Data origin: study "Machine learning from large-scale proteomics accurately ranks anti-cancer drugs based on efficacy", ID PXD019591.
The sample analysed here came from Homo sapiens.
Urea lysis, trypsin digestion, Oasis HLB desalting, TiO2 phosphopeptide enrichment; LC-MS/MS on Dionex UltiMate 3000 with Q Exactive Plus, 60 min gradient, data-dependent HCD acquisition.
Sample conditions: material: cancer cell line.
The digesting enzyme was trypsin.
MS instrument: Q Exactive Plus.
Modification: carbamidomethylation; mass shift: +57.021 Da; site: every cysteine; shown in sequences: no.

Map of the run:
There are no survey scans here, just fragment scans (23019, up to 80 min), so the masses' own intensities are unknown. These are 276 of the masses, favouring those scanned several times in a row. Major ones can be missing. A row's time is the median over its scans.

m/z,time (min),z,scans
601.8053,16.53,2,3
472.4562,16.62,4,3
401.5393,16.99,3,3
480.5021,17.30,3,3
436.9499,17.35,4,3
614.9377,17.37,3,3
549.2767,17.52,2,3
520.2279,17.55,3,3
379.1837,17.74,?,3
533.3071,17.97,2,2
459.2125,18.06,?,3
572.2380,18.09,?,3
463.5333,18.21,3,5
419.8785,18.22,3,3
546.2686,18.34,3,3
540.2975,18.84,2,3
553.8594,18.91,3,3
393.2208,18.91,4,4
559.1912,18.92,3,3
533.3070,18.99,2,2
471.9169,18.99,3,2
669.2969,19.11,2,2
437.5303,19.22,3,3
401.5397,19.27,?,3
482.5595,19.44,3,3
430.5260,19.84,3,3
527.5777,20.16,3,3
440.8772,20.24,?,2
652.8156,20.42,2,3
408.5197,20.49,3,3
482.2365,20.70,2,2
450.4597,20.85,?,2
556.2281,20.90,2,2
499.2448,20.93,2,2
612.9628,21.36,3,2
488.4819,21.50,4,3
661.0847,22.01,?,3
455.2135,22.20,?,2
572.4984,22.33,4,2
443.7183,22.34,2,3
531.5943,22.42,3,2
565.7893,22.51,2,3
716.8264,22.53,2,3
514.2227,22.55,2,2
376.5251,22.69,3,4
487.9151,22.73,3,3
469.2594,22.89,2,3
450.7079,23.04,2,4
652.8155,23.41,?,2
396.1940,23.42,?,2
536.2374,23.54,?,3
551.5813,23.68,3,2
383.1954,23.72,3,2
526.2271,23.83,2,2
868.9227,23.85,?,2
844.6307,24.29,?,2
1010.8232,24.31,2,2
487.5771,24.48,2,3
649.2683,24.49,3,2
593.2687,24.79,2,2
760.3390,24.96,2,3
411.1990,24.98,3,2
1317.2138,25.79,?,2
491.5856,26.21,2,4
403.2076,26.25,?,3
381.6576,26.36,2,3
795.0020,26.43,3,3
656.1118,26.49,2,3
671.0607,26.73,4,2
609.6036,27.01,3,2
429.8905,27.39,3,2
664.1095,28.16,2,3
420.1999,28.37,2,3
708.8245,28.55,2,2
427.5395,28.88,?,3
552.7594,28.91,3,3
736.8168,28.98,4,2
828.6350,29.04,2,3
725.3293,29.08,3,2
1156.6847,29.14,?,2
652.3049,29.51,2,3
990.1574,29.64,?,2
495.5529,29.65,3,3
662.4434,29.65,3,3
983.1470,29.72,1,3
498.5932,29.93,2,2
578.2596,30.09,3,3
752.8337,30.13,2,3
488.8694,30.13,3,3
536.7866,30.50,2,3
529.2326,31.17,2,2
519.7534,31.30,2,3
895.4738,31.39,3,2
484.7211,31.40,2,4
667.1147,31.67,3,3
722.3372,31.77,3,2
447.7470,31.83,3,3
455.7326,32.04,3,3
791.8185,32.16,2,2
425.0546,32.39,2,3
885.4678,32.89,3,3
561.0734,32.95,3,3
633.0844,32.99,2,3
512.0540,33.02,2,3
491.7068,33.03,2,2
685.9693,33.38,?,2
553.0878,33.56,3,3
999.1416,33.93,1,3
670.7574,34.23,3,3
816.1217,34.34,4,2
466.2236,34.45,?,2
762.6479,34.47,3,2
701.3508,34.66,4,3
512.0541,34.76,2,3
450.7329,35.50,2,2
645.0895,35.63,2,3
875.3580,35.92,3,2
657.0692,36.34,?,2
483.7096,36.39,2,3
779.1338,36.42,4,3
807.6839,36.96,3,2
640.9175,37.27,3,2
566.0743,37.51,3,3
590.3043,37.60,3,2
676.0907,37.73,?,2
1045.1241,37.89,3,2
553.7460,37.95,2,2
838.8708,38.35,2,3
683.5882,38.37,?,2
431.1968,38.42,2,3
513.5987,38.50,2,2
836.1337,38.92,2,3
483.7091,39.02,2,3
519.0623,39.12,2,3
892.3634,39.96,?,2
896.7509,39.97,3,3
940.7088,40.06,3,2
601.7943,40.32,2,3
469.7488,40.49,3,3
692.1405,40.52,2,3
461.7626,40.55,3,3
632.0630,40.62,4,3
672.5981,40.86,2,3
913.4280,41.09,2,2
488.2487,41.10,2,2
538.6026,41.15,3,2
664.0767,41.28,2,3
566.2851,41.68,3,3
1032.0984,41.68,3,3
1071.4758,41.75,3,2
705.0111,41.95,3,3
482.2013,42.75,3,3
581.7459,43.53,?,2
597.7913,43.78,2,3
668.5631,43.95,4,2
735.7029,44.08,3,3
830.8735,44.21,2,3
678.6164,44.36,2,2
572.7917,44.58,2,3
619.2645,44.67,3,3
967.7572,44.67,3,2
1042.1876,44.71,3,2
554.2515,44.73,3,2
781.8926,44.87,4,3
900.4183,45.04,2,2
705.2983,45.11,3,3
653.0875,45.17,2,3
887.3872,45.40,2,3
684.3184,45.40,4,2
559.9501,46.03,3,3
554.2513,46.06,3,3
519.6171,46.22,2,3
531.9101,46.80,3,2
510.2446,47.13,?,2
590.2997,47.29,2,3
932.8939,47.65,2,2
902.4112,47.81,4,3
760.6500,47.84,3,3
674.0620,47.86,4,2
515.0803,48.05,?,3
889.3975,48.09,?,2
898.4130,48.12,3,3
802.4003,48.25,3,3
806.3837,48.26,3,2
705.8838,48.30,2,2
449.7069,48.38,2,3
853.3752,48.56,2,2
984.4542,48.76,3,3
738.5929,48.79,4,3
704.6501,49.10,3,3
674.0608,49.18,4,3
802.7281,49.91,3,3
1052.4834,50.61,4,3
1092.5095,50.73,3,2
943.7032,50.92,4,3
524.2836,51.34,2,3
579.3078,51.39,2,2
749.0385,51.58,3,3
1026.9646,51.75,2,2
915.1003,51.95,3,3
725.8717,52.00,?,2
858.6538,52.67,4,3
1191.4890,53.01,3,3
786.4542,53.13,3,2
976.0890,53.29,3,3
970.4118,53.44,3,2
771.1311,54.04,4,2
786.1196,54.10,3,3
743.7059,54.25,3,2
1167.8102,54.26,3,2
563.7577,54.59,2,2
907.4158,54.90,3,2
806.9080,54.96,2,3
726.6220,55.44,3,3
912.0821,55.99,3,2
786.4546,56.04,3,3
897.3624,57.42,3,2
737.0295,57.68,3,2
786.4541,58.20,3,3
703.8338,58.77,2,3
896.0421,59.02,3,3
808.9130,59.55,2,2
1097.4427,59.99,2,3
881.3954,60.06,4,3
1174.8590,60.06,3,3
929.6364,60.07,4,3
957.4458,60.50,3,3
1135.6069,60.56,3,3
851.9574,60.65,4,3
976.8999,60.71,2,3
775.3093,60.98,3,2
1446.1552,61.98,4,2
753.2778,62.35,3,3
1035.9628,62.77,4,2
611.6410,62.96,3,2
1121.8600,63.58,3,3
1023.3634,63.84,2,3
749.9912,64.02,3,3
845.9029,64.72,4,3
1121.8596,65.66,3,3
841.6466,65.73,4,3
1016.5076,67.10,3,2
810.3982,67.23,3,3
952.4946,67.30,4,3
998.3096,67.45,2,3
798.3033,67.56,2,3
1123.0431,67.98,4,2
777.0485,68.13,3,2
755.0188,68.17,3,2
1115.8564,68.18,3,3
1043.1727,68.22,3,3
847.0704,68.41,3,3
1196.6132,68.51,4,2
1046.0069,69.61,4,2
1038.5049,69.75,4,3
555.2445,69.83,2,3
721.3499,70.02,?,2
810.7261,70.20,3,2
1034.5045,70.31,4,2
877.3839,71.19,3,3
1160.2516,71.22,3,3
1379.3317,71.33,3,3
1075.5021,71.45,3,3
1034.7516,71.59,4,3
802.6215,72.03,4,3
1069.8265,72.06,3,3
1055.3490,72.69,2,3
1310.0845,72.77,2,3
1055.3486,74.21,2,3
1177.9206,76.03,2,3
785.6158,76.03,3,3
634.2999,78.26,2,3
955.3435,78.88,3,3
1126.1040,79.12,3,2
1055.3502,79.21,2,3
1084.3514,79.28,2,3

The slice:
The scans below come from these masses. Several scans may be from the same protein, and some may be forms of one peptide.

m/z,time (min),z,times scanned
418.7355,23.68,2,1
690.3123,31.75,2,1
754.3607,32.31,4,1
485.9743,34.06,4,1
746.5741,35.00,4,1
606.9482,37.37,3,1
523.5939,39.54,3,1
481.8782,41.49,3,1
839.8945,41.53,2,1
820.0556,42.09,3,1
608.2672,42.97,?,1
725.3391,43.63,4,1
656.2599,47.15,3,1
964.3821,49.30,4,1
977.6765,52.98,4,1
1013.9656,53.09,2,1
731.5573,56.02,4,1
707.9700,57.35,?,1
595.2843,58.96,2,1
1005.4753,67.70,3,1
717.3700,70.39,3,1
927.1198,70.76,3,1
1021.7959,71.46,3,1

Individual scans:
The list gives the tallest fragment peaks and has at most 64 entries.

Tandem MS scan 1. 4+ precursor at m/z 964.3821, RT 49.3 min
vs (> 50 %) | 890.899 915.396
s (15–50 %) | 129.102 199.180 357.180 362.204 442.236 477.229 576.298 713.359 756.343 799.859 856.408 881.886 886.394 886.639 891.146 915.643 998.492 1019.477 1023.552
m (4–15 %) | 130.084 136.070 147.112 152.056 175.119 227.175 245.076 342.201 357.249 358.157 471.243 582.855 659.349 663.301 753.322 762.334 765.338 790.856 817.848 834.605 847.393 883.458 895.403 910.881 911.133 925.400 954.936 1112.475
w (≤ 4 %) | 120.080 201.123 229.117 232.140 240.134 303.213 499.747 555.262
Best candidate: ILDELDKDDSTHES[+79.9663]LSQES[+79.9663]ES[+79.9663]EEDGIHVDSQK (speculative, 30%); alternatively ILDELDKDDSTHES[+79.9663]LS[+79.9663]QESES[+79.9663]EEDGIHVDSQK (speculative, 15%); alternatively ILDELDKDDS[+79.9663]THESLSQES[+79.9663]ES[+79.9663]EEDGIHVDSQK (speculative, 15%); alternatively ILDELDKDDSTHESLS[+79.9663]QES[+79.9663]ES[+79.9663]EEDGIHVDSQK (speculative, 10%); alternatively something else (speculative, 30%)
Source protein: RNA polymerase II-associated protein 3 (RPAP3, Q9H6T3), if the peptide is right
Labelled peaks (best match): {"129.102": "y1-H2O", "130.084": "y1-NH3", "147.112": "y1", "199.180": "a2", "201.123": "int LS", "227.175": "b2", "229.117": "int LD", "245.076": "int DE", "342.201": "b3", "357.180": "y6++", "358.157": "int LDE", "362.204": "y3", "442.236": "y8++", "471.243": "b4", "477.229": "y4", "499.747": "y9++", "555.262": "y10-H2O++", "576.298": "y5", "663.301": "y12-H3PO4++", "713.359": "y6", "756.343": "b13++", "790.856": "b14-H3PO4++", "847.393": "b15-H3PO4++", "883.458": "y8", "954.936": "b17-H3PO4++", "998.492": "y9"}

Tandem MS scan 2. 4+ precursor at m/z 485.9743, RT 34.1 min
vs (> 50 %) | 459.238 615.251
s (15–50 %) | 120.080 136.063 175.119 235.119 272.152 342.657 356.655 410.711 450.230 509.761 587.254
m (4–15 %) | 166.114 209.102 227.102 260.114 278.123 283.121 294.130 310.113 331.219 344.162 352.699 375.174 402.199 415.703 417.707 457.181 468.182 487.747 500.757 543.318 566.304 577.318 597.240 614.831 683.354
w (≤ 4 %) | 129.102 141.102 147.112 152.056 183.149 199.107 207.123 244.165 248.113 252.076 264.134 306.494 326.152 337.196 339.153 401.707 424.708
Best candidate: ASHGDFPLTPHAS[+79.9663]PDRR (firm, 99%)
Source protein: Semaphorin-6B (SEMA6B, Q9H3T3)
Labelled peaks: {"120.080": "imm(F)", "166.114": "y2++", "175.119": "y1", "199.107": "int TP", "207.123": "int PH-CO", "209.102": "int HA", "235.119": "int PH", "272.152": "y4++", "278.123": "b3-H2O", "310.113": "int HGD", "331.219": "y2", "339.153": "y8+++", "356.655": "b7++", "410.711": "y7-H3PO4++", "457.181": "int HGDF", "459.238": "y8-H3PO4++", "468.182": "b5", "509.761": "y9-H3PO4++", "566.304": "y10-H3PO4++", "587.254": "a6", "597.240": "b6-H2O", "614.831": "y11-H3PO4++", "615.251": "b6", "683.354": "y6-H3PO4"}

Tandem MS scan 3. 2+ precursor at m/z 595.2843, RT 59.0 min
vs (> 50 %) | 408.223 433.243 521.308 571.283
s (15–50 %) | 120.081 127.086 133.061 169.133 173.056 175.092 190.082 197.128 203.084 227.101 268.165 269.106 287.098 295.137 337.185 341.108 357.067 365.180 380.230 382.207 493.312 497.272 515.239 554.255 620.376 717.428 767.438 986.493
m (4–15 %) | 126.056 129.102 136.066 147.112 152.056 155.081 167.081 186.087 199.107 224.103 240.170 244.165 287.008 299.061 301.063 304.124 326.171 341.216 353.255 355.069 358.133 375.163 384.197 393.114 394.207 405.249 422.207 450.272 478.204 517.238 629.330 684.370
Best candidate: AS[+79.9663]PGLLPVANGN (firm, 99%)
Source protein: Myocyte-specific enhancer factor 2D (MEF2D, Q14814)
Labelled peaks: {"133.061": "y1", "173.056": "y2-NH3", "190.082": "y2", "268.165": "int PGL", "287.098": "y3-NH3", "295.137": "b4-H3PO4", "304.124": "y3", "358.133": "y4-NH3", "375.163": "y4", "382.207": "int PVAN", "393.114": "b4", "408.223": "b5-H3PO4", "521.308": "b6-H3PO4", "554.255": "y6-NH3", "571.283": "y6", "684.370": "y7", "717.428": "b8-H3PO4"}

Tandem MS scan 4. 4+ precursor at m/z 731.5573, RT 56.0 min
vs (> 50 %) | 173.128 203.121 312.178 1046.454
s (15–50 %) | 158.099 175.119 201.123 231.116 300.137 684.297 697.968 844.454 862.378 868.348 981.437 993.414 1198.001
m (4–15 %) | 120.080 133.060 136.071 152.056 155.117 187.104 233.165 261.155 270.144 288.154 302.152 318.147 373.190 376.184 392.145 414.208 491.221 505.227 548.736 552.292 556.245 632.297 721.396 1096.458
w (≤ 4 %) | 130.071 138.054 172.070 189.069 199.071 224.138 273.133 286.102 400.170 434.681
Best candidate: MVSISSEPFGHLVDDDDIS[+79.9663]DQEDHR (firm, 98%)
Source protein: EARP and GARP complex-interacting protein 1 (EIPR1, Q53HC9)
Labelled peaks: {"120.080": "imm(F)", "173.128": "int SI-CO", "175.119": "y1", "201.123": "int SI", "203.121": "a2", "231.116": "b2", "270.144": "int SIS-H2O", "288.154": "int SIS", "300.137": "b3-H2O", "312.178": "y2", "318.147": "b3", "400.170": "y6++", "434.681": "y7-H3PO4++", "491.221": "y8-H3PO4++", "548.736": "y9-H3PO4++", "552.292": "int PFGHL", "556.245": "y4", "868.348": "y7-H3PO4", "981.437": "y8-H3PO4", "1046.454": "y18-H3PO4++", "1096.458": "y9-H3PO4", "1198.001": "y21-H3PO4++"}

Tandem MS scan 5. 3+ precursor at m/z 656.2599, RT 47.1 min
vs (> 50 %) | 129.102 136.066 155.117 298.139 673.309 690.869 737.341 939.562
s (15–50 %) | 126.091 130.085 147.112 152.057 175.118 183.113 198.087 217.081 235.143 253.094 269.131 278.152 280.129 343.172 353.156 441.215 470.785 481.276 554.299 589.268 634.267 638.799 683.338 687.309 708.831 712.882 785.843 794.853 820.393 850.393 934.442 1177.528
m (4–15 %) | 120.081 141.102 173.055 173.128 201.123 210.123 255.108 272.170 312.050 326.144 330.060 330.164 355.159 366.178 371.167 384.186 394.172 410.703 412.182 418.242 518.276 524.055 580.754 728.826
Best candidate: S[+79.9663]LDGAS[+79.9663]VNENHEIYMK (firm, 99%)
Source protein: Isoform 2 of Band 4.1-like protein 3 (EPB41L3, Q9Y2J2-2) (or a close relative)
Labelled peaks: {"129.102": "y1-H2O", "130.085": "y1-NH3", "147.112": "y1", "183.113": "b2-H3PO4", "253.094": "a2", "278.152": "y2", "298.139": "b3-H3PO4", "355.159": "b4-H3PO4", "410.703": "y6++", "441.215": "y3", "554.299": "y4", "580.754": "y9-NH3++", "589.268": "y9++", "638.799": "y10++", "673.309": "y11-H3PO4++", "683.338": "y5", "708.831": "y12-H3PO4++", "737.341": "y13-H3PO4++", "794.853": "y14-H3PO4++", "820.393": "y6", "934.442": "y7", "1177.528": "y9"}

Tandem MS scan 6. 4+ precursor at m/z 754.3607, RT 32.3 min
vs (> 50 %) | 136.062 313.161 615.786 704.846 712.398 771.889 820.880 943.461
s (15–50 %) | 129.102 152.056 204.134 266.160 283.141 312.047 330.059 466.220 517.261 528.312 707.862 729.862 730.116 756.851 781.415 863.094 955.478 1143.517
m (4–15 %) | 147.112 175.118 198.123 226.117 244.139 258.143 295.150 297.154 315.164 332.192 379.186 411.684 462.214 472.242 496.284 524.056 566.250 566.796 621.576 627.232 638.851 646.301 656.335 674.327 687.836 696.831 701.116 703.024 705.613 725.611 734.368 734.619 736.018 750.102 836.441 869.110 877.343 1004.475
Best candidate: RSS[+79.9663]PSARPPDVPGQQPQAAKS[+79.9663]PSPVQGK (good, 85%); alternatively RS[+79.9663]SPSARPPDVPGQQPQAAKS[+79.9663]PSPVQGK (speculative, 10%)
Source protein: E3 ubiquitin-protein ligase ZFP91 (ZFP91, Q96JP5)
Labelled peaks (best match): {"129.102": "y1-H2O", "147.112": "y1", "198.123": "int QP-CO", "204.134": "y2", "226.117": "int QP", "244.139": "b2", "283.141": "int PGQ", "297.154": "int PQA", "313.161": "b3-H3PO4", "315.164": "y3-NH3", "332.192": "y3", "411.684": "b7++", "462.214": "b13+++", "496.284": "int PQAAK", "517.261": "b10-H3PO4++", "528.312": "y5", "566.250": "b10++", "566.796": "b11-H3PO4++", "615.786": "b11++", "638.851": "y13-H3PO4++", "646.301": "b18+++", "687.836": "y13++", "707.862": "b14-H3PO4++", "712.398": "y7", "729.862": "p-H3PO4++++", "730.116": "p-H3PO4++++ iso1", "750.102": "p-NH3++++", "756.851": "b14++", "771.889": "b15-H3PO4++", "781.415": "y8-H3PO4", "820.880": "b15++", "955.478": "b19-H3PO4++", "1004.475": "b19++", "1143.517": "b21-NH3++"}

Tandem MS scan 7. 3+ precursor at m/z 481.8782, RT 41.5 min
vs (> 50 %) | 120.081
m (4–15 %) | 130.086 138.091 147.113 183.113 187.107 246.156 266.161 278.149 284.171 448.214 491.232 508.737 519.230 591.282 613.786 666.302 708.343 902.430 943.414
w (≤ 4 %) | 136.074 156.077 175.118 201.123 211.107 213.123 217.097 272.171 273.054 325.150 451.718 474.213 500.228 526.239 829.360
Best candidate: FS[+79.9663]INGHFYNHK (firm, 99%)
Source protein: Ras association domain-containing protein 2 (RASSF2, P50749) (or a close relative)
Labelled peaks: {"120.081": "imm(F)", "130.086": "y1-NH3", "136.074": "imm(Y)", "147.113": "y1", "217.097": "b2-H3PO4", "266.161": "y2-H2O", "284.171": "y2", "451.718": "y7++", "500.228": "y8-NH3++", "508.737": "y8++", "708.343": "y5", "902.430": "y7"}

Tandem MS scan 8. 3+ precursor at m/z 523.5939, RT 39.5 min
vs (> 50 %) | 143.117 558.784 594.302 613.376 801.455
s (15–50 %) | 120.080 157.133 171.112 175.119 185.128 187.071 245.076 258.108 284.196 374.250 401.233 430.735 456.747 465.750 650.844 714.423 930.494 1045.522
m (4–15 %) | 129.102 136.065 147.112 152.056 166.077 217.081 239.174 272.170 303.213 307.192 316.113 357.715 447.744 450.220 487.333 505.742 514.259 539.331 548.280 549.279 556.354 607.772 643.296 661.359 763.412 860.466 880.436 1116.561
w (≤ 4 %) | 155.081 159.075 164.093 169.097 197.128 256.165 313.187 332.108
Best candidate: GILAADESTGS[+79.9663]IAKR (firm, 99%)
Source protein: Fructose-bisphosphate aldolase A (ALDOA, P04075)
Labelled peaks: {"143.117": "a2", "157.133": "int LA-CO", "159.075": "int TG", "171.112": "b2", "175.119": "y1", "185.128": "int LA", "187.071": "int AD", "217.081": "int ES", "245.076": "int DE", "256.165": "int LAA", "258.108": "int AAD", "284.196": "b3", "303.213": "y2", "307.192": "y6-H3PO4++", "316.113": "int ADE", "332.108": "int DES", "357.715": "y7-H3PO4++", "374.250": "y3", "401.233": "y8-H3PO4++", "450.220": "y8++", "465.750": "y9-H3PO4++", "487.333": "y4", "556.354": "y5-H3PO4", "558.784": "y11-H3PO4++", "594.302": "y12-H3PO4++", "607.772": "y11++", "613.376": "y6-H3PO4", "643.296": "y12++", "650.844": "y13-H3PO4++", "714.423": "y7-H3PO4", "801.455": "y8-H3PO4", "930.494": "y9-H3PO4", "1045.522": "y10-H3PO4", "1116.561": "y11-H3PO4"}

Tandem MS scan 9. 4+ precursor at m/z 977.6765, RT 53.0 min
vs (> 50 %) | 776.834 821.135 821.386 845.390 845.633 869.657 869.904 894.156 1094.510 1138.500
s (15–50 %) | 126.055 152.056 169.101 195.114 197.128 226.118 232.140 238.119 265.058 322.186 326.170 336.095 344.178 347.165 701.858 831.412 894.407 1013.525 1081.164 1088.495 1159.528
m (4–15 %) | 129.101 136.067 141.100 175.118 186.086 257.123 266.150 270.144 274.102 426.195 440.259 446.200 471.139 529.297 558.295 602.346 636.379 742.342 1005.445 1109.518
Best candidate: S[+79.9663]PAPPPPAVFPAARPEPGDGLSS[+79.9663]PAGGSYETGDRDDGR (tentative, 45%); alternatively S[+79.9663]PAPPPPAVFPAARPEPGDGLS[+79.9663]SPAGGSYETGDRDDGR (speculative, 10%); alternatively something else (tentative, 45%)
Source protein: Myocyte-specific enhancer factor 2D (MEF2D, Q14814), if the peptide is right
Labelled peaks (best match): {"175.118": "y1", "186.086": "int AGG", "226.118": "int PAG", "232.140": "y2", "238.119": "b3-H3PO4", "265.058": "b2", "266.150": "int PAP", "274.102": "int TGD", "336.095": "b3", "347.165": "y3", "446.200": "y8++", "776.834": "y15++", "894.407": "b9", "1005.445": "y29+++"}

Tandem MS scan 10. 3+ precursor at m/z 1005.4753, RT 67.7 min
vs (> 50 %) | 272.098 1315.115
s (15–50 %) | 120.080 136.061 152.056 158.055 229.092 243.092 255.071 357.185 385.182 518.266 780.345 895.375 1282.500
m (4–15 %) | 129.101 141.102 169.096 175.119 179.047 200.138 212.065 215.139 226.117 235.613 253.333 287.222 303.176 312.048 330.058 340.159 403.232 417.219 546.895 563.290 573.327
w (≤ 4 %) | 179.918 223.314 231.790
Best candidate: [+43.0058]-NNIPASGLHLFGINQLEEEDMMTNQR (tentative, 40%); alternatively something else (tentative, 60%)
Source protein: Phosphoinositide 3-kinase adapter protein 1 (PIK3AP1, Q6ZUJ8), if the peptide is right
Labelled peaks: {"120.080": "imm(F)", "141.102": "int PA-CO", "158.055": "b1", "169.096": "int PA", "175.119": "y1", "255.071": "b2-NH3", "272.098": "b2", "303.176": "y2", "357.185": "a3", "385.182": "b3", "417.219": "y3", "518.266": "y4", "563.290": "int PASGLH", "780.345": "y6", "895.375": "y7", "1282.500": "y10"}

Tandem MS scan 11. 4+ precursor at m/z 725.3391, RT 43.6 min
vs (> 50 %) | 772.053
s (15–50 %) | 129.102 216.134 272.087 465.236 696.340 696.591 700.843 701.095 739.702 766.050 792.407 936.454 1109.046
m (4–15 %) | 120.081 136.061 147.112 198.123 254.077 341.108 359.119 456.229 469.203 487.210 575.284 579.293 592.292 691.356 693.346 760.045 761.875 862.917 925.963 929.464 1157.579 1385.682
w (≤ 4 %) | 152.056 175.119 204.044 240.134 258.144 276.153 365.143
Best candidate: SS[+79.9663]DSKPPSCSERPLTLFHTVQSTEK (tentative, 40%); alternatively S[+79.9663]SDSKPPSCSERPLTLFHTVQSTEK (speculative, 35%); alternatively SSDS[+79.9663]KPPSCSERPLTLFHTVQSTEK (speculative, 10%)
Source protein: Rho GTPase-activating protein 26 (ARHGAP26, Q9UNA1)
Labelled peaks (best match): {"120.081": "imm(F)", "129.102": "y1-H2O", "147.112": "y1", "198.123": "int SK-H2O", "216.134": "int SK", "258.144": "y2-H2O", "272.087": "b3-H3PO4", "276.153": "y2", "359.119": "b4-H3PO4", "456.229": "y8-H2O++", "465.236": "y8++", "487.210": "b5-H3PO4", "592.292": "y5", "691.356": "y6", "700.843": "p-H3PO4++++", "701.095": "p-H3PO4++++ iso1", "739.702": "y19+++", "772.053": "y20+++", "792.407": "y7", "862.917": "b16-H3PO4++", "929.464": "y8", "936.454": "b17-H3PO4++", "1109.046": "y19++", "1157.579": "y20++"}

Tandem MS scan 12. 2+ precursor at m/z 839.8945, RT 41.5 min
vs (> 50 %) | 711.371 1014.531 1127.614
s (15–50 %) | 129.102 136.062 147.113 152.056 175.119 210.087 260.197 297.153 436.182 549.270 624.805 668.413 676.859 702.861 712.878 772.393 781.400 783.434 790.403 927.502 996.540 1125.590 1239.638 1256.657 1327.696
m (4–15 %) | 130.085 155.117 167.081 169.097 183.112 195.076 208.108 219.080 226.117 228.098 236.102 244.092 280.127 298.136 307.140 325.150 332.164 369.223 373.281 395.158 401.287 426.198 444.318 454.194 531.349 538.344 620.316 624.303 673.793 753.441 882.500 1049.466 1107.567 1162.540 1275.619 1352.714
Best candidate: SS[+79.9663]PAELSSSSQHLLR (tentative, 60%); alternatively S[+79.9663]SPAELSSSSQHLLR (tentative, 40%)
Source protein: GRB2-associated-binding protein 2 (GAB2, Q9UQC2)
Labelled peaks (best match): {"175.119": "y1", "325.150": "b4-H3PO4", "401.287": "y3", "454.194": "b5-H3PO4", "538.344": "y4", "620.316": "y11-NH3++", "712.878": "y13++", "753.441": "y6", "927.502": "y8", "1014.531": "y9", "1127.614": "y10", "1239.638": "y11-NH3", "1256.657": "y11", "1327.696": "y12"}

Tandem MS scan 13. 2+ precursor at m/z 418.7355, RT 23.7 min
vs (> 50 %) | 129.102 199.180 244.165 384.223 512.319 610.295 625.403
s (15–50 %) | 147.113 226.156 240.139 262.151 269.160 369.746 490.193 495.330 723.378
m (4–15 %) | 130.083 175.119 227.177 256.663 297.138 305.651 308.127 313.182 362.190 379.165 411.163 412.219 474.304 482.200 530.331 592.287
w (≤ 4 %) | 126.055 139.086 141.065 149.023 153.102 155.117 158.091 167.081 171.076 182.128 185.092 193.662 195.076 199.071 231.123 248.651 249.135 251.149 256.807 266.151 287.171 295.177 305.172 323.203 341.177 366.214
Best candidate: LLKAS[+79.9663]PK (firm, 99%)
Source protein: Large ribosomal subunit protein eL14 (RPL14, P50914)
Labelled peaks: {"129.102": "y1-H2O", "147.113": "y1", "199.180": "a2", "226.156": "y2-H2O", "227.177": "b2", "244.165": "y2", "256.663": "y5-H3PO4++", "297.138": "y5-NH3++", "305.651": "y5++", "362.190": "y6++", "369.746": "p-H3PO4++", "384.223": "y4-H3PO4", "411.163": "y3", "482.200": "y4", "495.330": "b5-H3PO4", "512.319": "y5-H3PO4", "592.287": "y5-H2O", "610.295": "y5", "625.403": "y6-H3PO4", "723.378": "y6"}

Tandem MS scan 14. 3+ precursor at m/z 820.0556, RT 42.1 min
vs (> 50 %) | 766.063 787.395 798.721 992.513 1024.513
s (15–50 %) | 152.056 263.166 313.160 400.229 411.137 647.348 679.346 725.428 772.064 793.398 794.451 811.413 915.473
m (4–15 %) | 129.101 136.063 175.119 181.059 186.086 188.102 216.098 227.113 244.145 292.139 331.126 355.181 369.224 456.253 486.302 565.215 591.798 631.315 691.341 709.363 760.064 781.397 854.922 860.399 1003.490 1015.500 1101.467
Best candidate: SRS[+79.9663]PGPPQVDGTPTM[+15.9949]SLERPPR (good, 90%)
Source protein: Phosphoinositide 3-kinase adapter protein 1 (PIK3AP1, Q6ZUJ8)
Labelled peaks: {"175.119": "y1", "227.113": "b2-NH3", "263.166": "y4++", "313.160": "b3-H3PO4", "369.224": "y3", "411.137": "b3", "565.215": "b5", "591.798": "y10-NH3++", "647.348": "y12-CH4SO++", "679.346": "y12++", "787.395": "p-H3PO4+++", "798.721": "p-CH4SO+++", "992.513": "y19-CH4SO++", "1003.490": "b10-H3PO4", "1015.500": "y19-H2O++", "1024.513": "y19++", "1101.467": "b10"}

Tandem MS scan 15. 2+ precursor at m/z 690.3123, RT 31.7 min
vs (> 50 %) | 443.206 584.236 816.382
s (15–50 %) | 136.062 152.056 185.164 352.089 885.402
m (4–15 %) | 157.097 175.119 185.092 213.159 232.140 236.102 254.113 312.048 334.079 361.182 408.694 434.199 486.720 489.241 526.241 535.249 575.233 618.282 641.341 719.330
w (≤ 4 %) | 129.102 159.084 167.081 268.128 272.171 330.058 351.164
Best candidate: IVPSS[+79.9663]PTEQEGR (firm, 98%)
Source protein: TP53-binding protein 1 (TP53BP1, Q12888)
Labelled peaks: {"157.097": "int PS-CO", "167.081": "int PS-H2O", "175.119": "y1", "185.092": "int PS", "185.164": "a2", "213.159": "b2", "232.140": "y2", "334.079": "int PSS[+79.9663]-H2O", "351.164": "y6-H2O++", "352.089": "int PSS[+79.9663]", "361.182": "y3", "408.694": "y7++", "443.206": "y8-H3PO4++", "486.720": "y9-H3PO4++", "489.241": "y4", "535.249": "y10-H3PO4++", "575.233": "y10-H2O++", "584.236": "y10++", "618.282": "y5", "719.330": "y6", "816.382": "y7", "885.402": "y8-H3PO4"}

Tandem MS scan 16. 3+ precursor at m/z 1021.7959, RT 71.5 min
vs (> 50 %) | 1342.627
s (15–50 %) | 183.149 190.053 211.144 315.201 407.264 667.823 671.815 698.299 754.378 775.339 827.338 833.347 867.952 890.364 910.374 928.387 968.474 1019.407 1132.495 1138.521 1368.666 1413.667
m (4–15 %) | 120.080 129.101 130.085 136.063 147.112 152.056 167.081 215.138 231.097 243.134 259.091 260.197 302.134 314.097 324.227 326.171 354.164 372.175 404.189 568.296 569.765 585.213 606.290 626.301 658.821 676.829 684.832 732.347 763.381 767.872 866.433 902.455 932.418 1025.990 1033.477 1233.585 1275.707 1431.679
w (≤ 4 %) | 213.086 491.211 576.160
Best candidate: [+42.0106]-S[+79.9663]DKDDIETPLLTEAAPILEDGNCEPAK (good, 95%)
Source protein: Protein FAM114A2 (FAM114A2, Q9NRY5)
Labelled peaks: {"129.101": "y1-H2O", "130.085": "y1-NH3", "147.112": "y1", "183.149": "int PL-CO", "211.144": "int PL", "213.086": "int ET-H2O", "215.138": "int LT", "231.097": "int ET", "243.134": "int IE", "302.134": "int TEA", "315.201": "y3", "324.227": "int PLL", "568.296": "int PILED", "569.765": "b10-H3PO4++", "585.213": "b5-H3PO4", "626.301": "b11-H3PO4++", "671.815": "y12++", "676.829": "b12-H3PO4++", "698.299": "b6-H3PO4", "775.339": "y7", "827.338": "b7-H3PO4", "890.364": "y8", "928.387": "b8-H3PO4", "1019.407": "y9", "1132.495": "y10", "1138.521": "b10-H3PO4", "1342.627": "y12", "1413.667": "y13"}

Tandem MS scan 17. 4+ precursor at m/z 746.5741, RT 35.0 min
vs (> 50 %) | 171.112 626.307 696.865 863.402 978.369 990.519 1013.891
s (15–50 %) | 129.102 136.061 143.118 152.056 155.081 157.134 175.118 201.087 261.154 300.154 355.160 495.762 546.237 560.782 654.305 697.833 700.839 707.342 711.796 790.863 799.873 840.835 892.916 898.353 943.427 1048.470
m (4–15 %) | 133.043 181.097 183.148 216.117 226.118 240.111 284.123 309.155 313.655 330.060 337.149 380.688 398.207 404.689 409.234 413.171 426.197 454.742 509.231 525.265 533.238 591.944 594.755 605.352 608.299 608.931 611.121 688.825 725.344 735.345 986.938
Best candidate: VAEPGAEATSSTGEES[+79.9663]GSEHPPAVPMHNK (good, 90%); alternatively VAEPGAEATSSTGEESGS[+79.9663]EHPPAVPMHNK (speculative, 5%)
Source protein: Ribosomal RNA processing protein 1 homolog B (RRP1B, Q14684)
Labelled peaks (best match): {"129.102": "y1-H2O", "143.118": "a2", "155.081": "int PG", "171.112": "b2", "201.087": "int AE", "226.118": "int PGA", "261.154": "y2", "284.123": "int EPG", "300.154": "b3", "313.655": "y5++", "355.160": "int AEPG", "398.207": "y3", "426.197": "int PGAEA", "495.762": "y9++", "525.265": "b6", "626.307": "y5", "654.305": "b7", "700.839": "y13++", "707.342": "b8-H2O", "725.344": "b8", "735.345": "y14-H3PO4++", "799.873": "y15-H3PO4++", "943.427": "y18-H3PO4++", "986.938": "y19-H3PO4++", "990.519": "y9"}

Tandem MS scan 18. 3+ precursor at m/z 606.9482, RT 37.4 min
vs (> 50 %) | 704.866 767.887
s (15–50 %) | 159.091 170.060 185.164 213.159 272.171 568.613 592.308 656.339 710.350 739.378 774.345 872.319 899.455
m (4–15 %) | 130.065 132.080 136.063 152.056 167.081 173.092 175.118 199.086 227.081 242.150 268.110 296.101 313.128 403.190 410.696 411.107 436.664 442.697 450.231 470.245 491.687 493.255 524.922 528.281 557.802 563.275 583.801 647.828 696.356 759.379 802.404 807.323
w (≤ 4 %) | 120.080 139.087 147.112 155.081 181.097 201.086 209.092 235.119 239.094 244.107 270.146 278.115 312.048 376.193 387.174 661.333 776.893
Best candidate: WGS[+79.9663]PQQRPPISENSR (firm, 99%)
Source protein: GRB2-associated-binding protein 2 (GAB2, Q9UQC2)
Labelled peaks: {"159.091": "imm(W)", "175.118": "y1", "244.107": "b2", "313.128": "b3-H3PO4", "376.193": "y3", "411.107": "b3", "450.231": "y8++", "470.245": "y12+++", "528.281": "y9++", "583.801": "y10-NH3++", "592.308": "y10++", "647.828": "y11-NH3++", "656.339": "y11++", "696.356": "y12-NH3++", "704.866": "y12++", "739.378": "y13-H3PO4++", "767.887": "y14-H3PO4++", "802.404": "y7", "899.455": "y8"}

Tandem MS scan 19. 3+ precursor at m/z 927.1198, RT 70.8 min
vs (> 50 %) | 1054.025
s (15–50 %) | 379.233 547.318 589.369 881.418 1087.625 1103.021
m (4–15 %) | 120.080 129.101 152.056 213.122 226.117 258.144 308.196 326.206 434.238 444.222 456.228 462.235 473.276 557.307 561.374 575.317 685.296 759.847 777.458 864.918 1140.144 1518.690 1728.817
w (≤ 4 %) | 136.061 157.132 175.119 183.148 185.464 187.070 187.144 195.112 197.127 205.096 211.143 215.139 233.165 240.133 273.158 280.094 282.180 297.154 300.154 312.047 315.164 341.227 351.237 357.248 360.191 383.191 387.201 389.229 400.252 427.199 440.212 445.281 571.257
Best candidate: SGLFGLPPLAPLPQVDES[+79.9663]PVNDSHGR (good, 90%)
Source protein: PWWP domain-containing protein 2B (PWWP2B, Q6NUJ5)
Labelled peaks: {"120.080": "imm(F)", "175.119": "y1", "183.148": "int LP-CO", "195.112": "int PP", "197.127": "int PV", "205.096": "int FG", "211.143": "int LP", "226.117": "int PQ", "240.133": "b3-H2O", "258.144": "b3", "282.180": "int PLA", "308.196": "int LPP", "379.233": "int PPLA", "387.201": "b4-H2O", "434.238": "a5", "440.212": "int PQVD", "444.222": "b5-H2O", "456.228": "y4", "462.235": "b5", "547.318": "a6", "557.307": "b6-H2O", "571.257": "y5", "575.317": "b6", "589.369": "int PPLAPL", "685.296": "y6", "759.847": "y14-H3PO4++", "864.918": "y16-H3PO4++", "881.418": "y8", "1054.025": "y20-H3PO4++", "1103.021": "y20++", "1518.690": "y14-H3PO4", "1728.817": "y16-H3PO4"}

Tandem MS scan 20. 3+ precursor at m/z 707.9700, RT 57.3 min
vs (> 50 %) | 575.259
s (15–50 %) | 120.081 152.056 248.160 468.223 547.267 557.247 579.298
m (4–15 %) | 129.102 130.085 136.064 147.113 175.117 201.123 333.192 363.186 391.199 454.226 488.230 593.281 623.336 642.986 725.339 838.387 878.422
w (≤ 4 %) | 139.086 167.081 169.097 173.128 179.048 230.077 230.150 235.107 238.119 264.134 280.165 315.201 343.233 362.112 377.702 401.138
Best candidate: REMASPPS[+79.9663]PLS[+79.9663]GEFLDTK (firm, 99%)
Source protein: Leukocyte immunoglobulin-like receptor subfamily B member 4 (LILRB4, Q8NHJ6) (or a close relative)
Labelled peaks: {"120.081": "imm(F)", "129.102": "y1-H2O", "130.085": "y1-NH3", "147.113": "y1", "230.150": "y2-H2O", "248.160": "y2", "362.112": "int PPS[+79.9663]", "363.186": "y3", "468.223": "b9-H3PO4++", "488.230": "b4", "547.267": "a5", "557.247": "b5-H2O", "575.259": "b5", "623.336": "y5", "725.339": "y13-H3PO4++", "838.387": "b8-H3PO4", "878.422": "y8-H3PO4"}

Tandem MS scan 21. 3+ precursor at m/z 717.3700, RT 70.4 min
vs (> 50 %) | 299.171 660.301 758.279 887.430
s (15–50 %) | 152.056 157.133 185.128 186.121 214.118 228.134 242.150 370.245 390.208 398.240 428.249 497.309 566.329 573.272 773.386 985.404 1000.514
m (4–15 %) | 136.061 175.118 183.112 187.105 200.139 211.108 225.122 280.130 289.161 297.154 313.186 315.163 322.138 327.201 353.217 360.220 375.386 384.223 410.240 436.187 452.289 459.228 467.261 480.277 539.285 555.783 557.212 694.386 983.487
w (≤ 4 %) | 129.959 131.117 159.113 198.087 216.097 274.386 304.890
Best candidate: ALNVVQSVLQINLSNS[+79.9663]TNR (firm, 98%)
Source protein: Nucleolar protein 8 (NOL8, Q76FK4)
Labelled peaks: {"157.133": "a2", "159.113": "int SV-CO", "175.118": "y1", "185.128": "b2", "187.105": "int SV", "198.087": "int QS-H2O", "200.139": "int LN-CO", "214.118": "int NV", "216.097": "int QS", "228.134": "int LN", "242.150": "int LQ", "289.161": "y2", "297.154": "int VQS-H2O", "299.171": "b3", "313.186": "int NVV", "315.163": "int VQS", "327.201": "int LNV", "370.245": "a4", "390.208": "y3", "398.240": "b4", "428.249": "int QSVL", "436.187": "y7++", "459.228": "y4-H3PO4", "480.277": "b5-NH3", "497.309": "b5", "557.212": "y4", "573.272": "y5-H3PO4", "660.301": "y6-H3PO4", "694.386": "b7-H2O", "758.279": "y6", "773.386": "y7-H3PO4", "887.430": "y8-H3PO4", "983.487": "y17++", "985.404": "y8", "1000.514": "y9-H3PO4"}

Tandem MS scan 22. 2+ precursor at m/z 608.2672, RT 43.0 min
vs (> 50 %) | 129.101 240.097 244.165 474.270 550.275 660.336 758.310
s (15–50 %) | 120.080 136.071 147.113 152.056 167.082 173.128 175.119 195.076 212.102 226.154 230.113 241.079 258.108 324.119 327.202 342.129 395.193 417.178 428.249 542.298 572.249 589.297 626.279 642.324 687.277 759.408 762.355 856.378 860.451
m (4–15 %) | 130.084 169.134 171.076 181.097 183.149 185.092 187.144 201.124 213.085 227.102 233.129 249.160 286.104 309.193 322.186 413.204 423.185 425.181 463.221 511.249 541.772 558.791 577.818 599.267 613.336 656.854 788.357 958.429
Best candidate: QETVADFT[+79.9663]PK (firm, 99%)
Source protein: Pre-mRNA-processing factor 40 homolog A (PRPF40A, O75400)
Labelled peaks: {"120.080": "imm(F)", "129.101": "y1-H2O", "130.084": "y1-NH3", "147.113": "y1", "173.128": "int TV-CO", "201.124": "int TV", "226.154": "y2-H2O", "230.113": "a2", "240.097": "b2-H2O", "241.079": "b2-NH3", "244.165": "y2", "258.108": "b2", "327.202": "y3-H3PO4", "342.129": "b3-NH3", "425.181": "y3", "474.270": "y4-H3PO4", "511.249": "b5-H2O", "572.249": "y4", "589.297": "y5-H3PO4", "599.267": "p-H2O++", "626.279": "b6-H2O", "660.336": "y6-H3PO4", "687.277": "y5", "758.310": "y6", "759.408": "y7-H3PO4", "860.451": "y8-H3PO4", "958.429": "y8"}

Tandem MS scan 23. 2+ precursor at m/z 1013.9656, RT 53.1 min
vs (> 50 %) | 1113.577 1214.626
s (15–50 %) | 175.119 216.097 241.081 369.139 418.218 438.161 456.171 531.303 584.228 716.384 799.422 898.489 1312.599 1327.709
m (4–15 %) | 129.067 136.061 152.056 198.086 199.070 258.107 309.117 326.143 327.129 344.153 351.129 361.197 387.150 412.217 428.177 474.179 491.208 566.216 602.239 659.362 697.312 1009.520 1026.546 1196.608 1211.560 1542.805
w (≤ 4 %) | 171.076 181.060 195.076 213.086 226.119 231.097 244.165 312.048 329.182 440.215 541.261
Best candidate: EEQSQITSQVT[+79.9663]GQIGWR (firm, 99%)
Source protein: AP-2 complex subunit mu (AP2M1, Q96CW1)
Labelled peaks: {"175.119": "y1", "198.086": "int QS-H2O", "216.097": "int QS", "231.097": "a2", "241.081": "b2-H2O", "258.107": "int EQ", "326.143": "int QSQ-H2O", "329.182": "int SQI", "344.153": "int QSQ", "361.197": "y2", "369.139": "b3-H2O", "387.150": "b3", "418.218": "y3", "456.171": "b4-H2O", "474.179": "b4", "531.303": "y4", "584.228": "b5-H2O", "602.239": "b5", "659.362": "y5", "697.312": "b6-H2O", "716.384": "y6", "799.422": "y7-H3PO4", "898.489": "y8-H3PO4", "1026.546": "y9-H3PO4", "1113.577": "y10-H3PO4", "1211.560": "y10", "1214.626": "y11-H3PO4", "1312.599": "y11", "1327.709": "y12-H3PO4", "1542.805": "y14-H3PO4"}

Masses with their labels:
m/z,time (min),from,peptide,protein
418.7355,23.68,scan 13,LLKAS[+79.9663]PK,RPL14
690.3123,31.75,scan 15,IVPSS[+79.9663]PTEQEGR,TP53BP1
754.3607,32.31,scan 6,RSS[+79.9663]PSARPPDVPGQQPQAAKS[+79.9663]PSPVQGK (site uncertain),ZFP91
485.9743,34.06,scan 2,ASHGDFPLTPHAS[+79.9663]PDRR,SEMA6B
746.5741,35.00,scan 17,VAEPGAEATSSTGEES[+79.9663]GSEHPPAVPMHNK (site uncertain),RRP1B
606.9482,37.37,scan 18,WGS[+79.9663]PQQRPPISENSR,GAB2
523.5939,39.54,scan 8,GILAADESTGS[+79.9663]IAKR,ALDOA
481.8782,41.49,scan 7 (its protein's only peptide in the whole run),FS[+79.9663]INGHFYNHK,RASSF2 (or a close relative) (rests on one peptide)
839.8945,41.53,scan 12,SS[+79.9663]PAELSSSSQHLLR (site uncertain),GAB2
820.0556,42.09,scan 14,SRS[+79.9663]PGPPQVDGTPTM[+15.9949]SLERPPR,PIK3AP1
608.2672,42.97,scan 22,QETVADFT[+79.9663]PK,PRPF40A
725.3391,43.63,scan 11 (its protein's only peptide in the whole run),SS[+79.9663]DSKPPSCSERPLTLFHTVQSTEK (site uncertain),ARHGAP26 (rests on one peptide)
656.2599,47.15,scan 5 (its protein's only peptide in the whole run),S[+79.9663]LDGAS[+79.9663]VNENHEIYMK,EPB41L3 (or a close relative) (rests on one peptide)
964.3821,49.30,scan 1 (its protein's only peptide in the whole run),ILDELDKDDSTHES[+79.9663]LSQES[+79.9663]ES[+79.9663]EEDGIHVDSQK (only a guess),"RPAP3, if the peptide is right (rests on one peptide)"
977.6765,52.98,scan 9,S[+79.9663]PAPPPPAVFPAARPEPGDGLSS[+79.9663]PAGGSYETGDRDDGR (only a guess),"MEF2D, if the peptide is right"
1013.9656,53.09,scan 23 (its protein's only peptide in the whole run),EEQSQITSQVT[+79.9663]GQIGWR,AP2M1 (rests on one peptide)
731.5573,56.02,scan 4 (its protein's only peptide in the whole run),MVSISSEPFGHLVDDDDIS[+79.9663]DQEDHR,EIPR1 (rests on one peptide)
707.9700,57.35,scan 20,REMASPPS[+79.9663]PLS[+79.9663]GEFLDTK,LILRB4 (or a close relative)
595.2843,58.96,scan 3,AS[+79.9663]PGLLPVANGN,MEF2D
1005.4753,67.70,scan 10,[+43.0058]-NNIPASGLHLFGINQLEEEDMMTNQR (only a guess),"PIK3AP1, if the peptide is right"
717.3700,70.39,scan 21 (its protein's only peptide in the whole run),ALNVVQSVLQINLSNS[+79.9663]TNR,NOL8 (rests on one peptide)
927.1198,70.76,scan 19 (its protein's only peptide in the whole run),SGLFGLPPLAPLPQVDES[+79.9663]PVNDSHGR,PWWP2B (rests on one peptide)
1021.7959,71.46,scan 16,[+42.0106]-S[+79.9663]DKDDIETPLLTEAAPILEDGNCEPAK,FAM114A2

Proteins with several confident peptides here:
- Scans 12 and 18: 2 peptides of GRB2-associated-binding protein 2 (GAB2, Q9UQC2). These scans cover residues 140-154 and 366-380 of its 676 residues.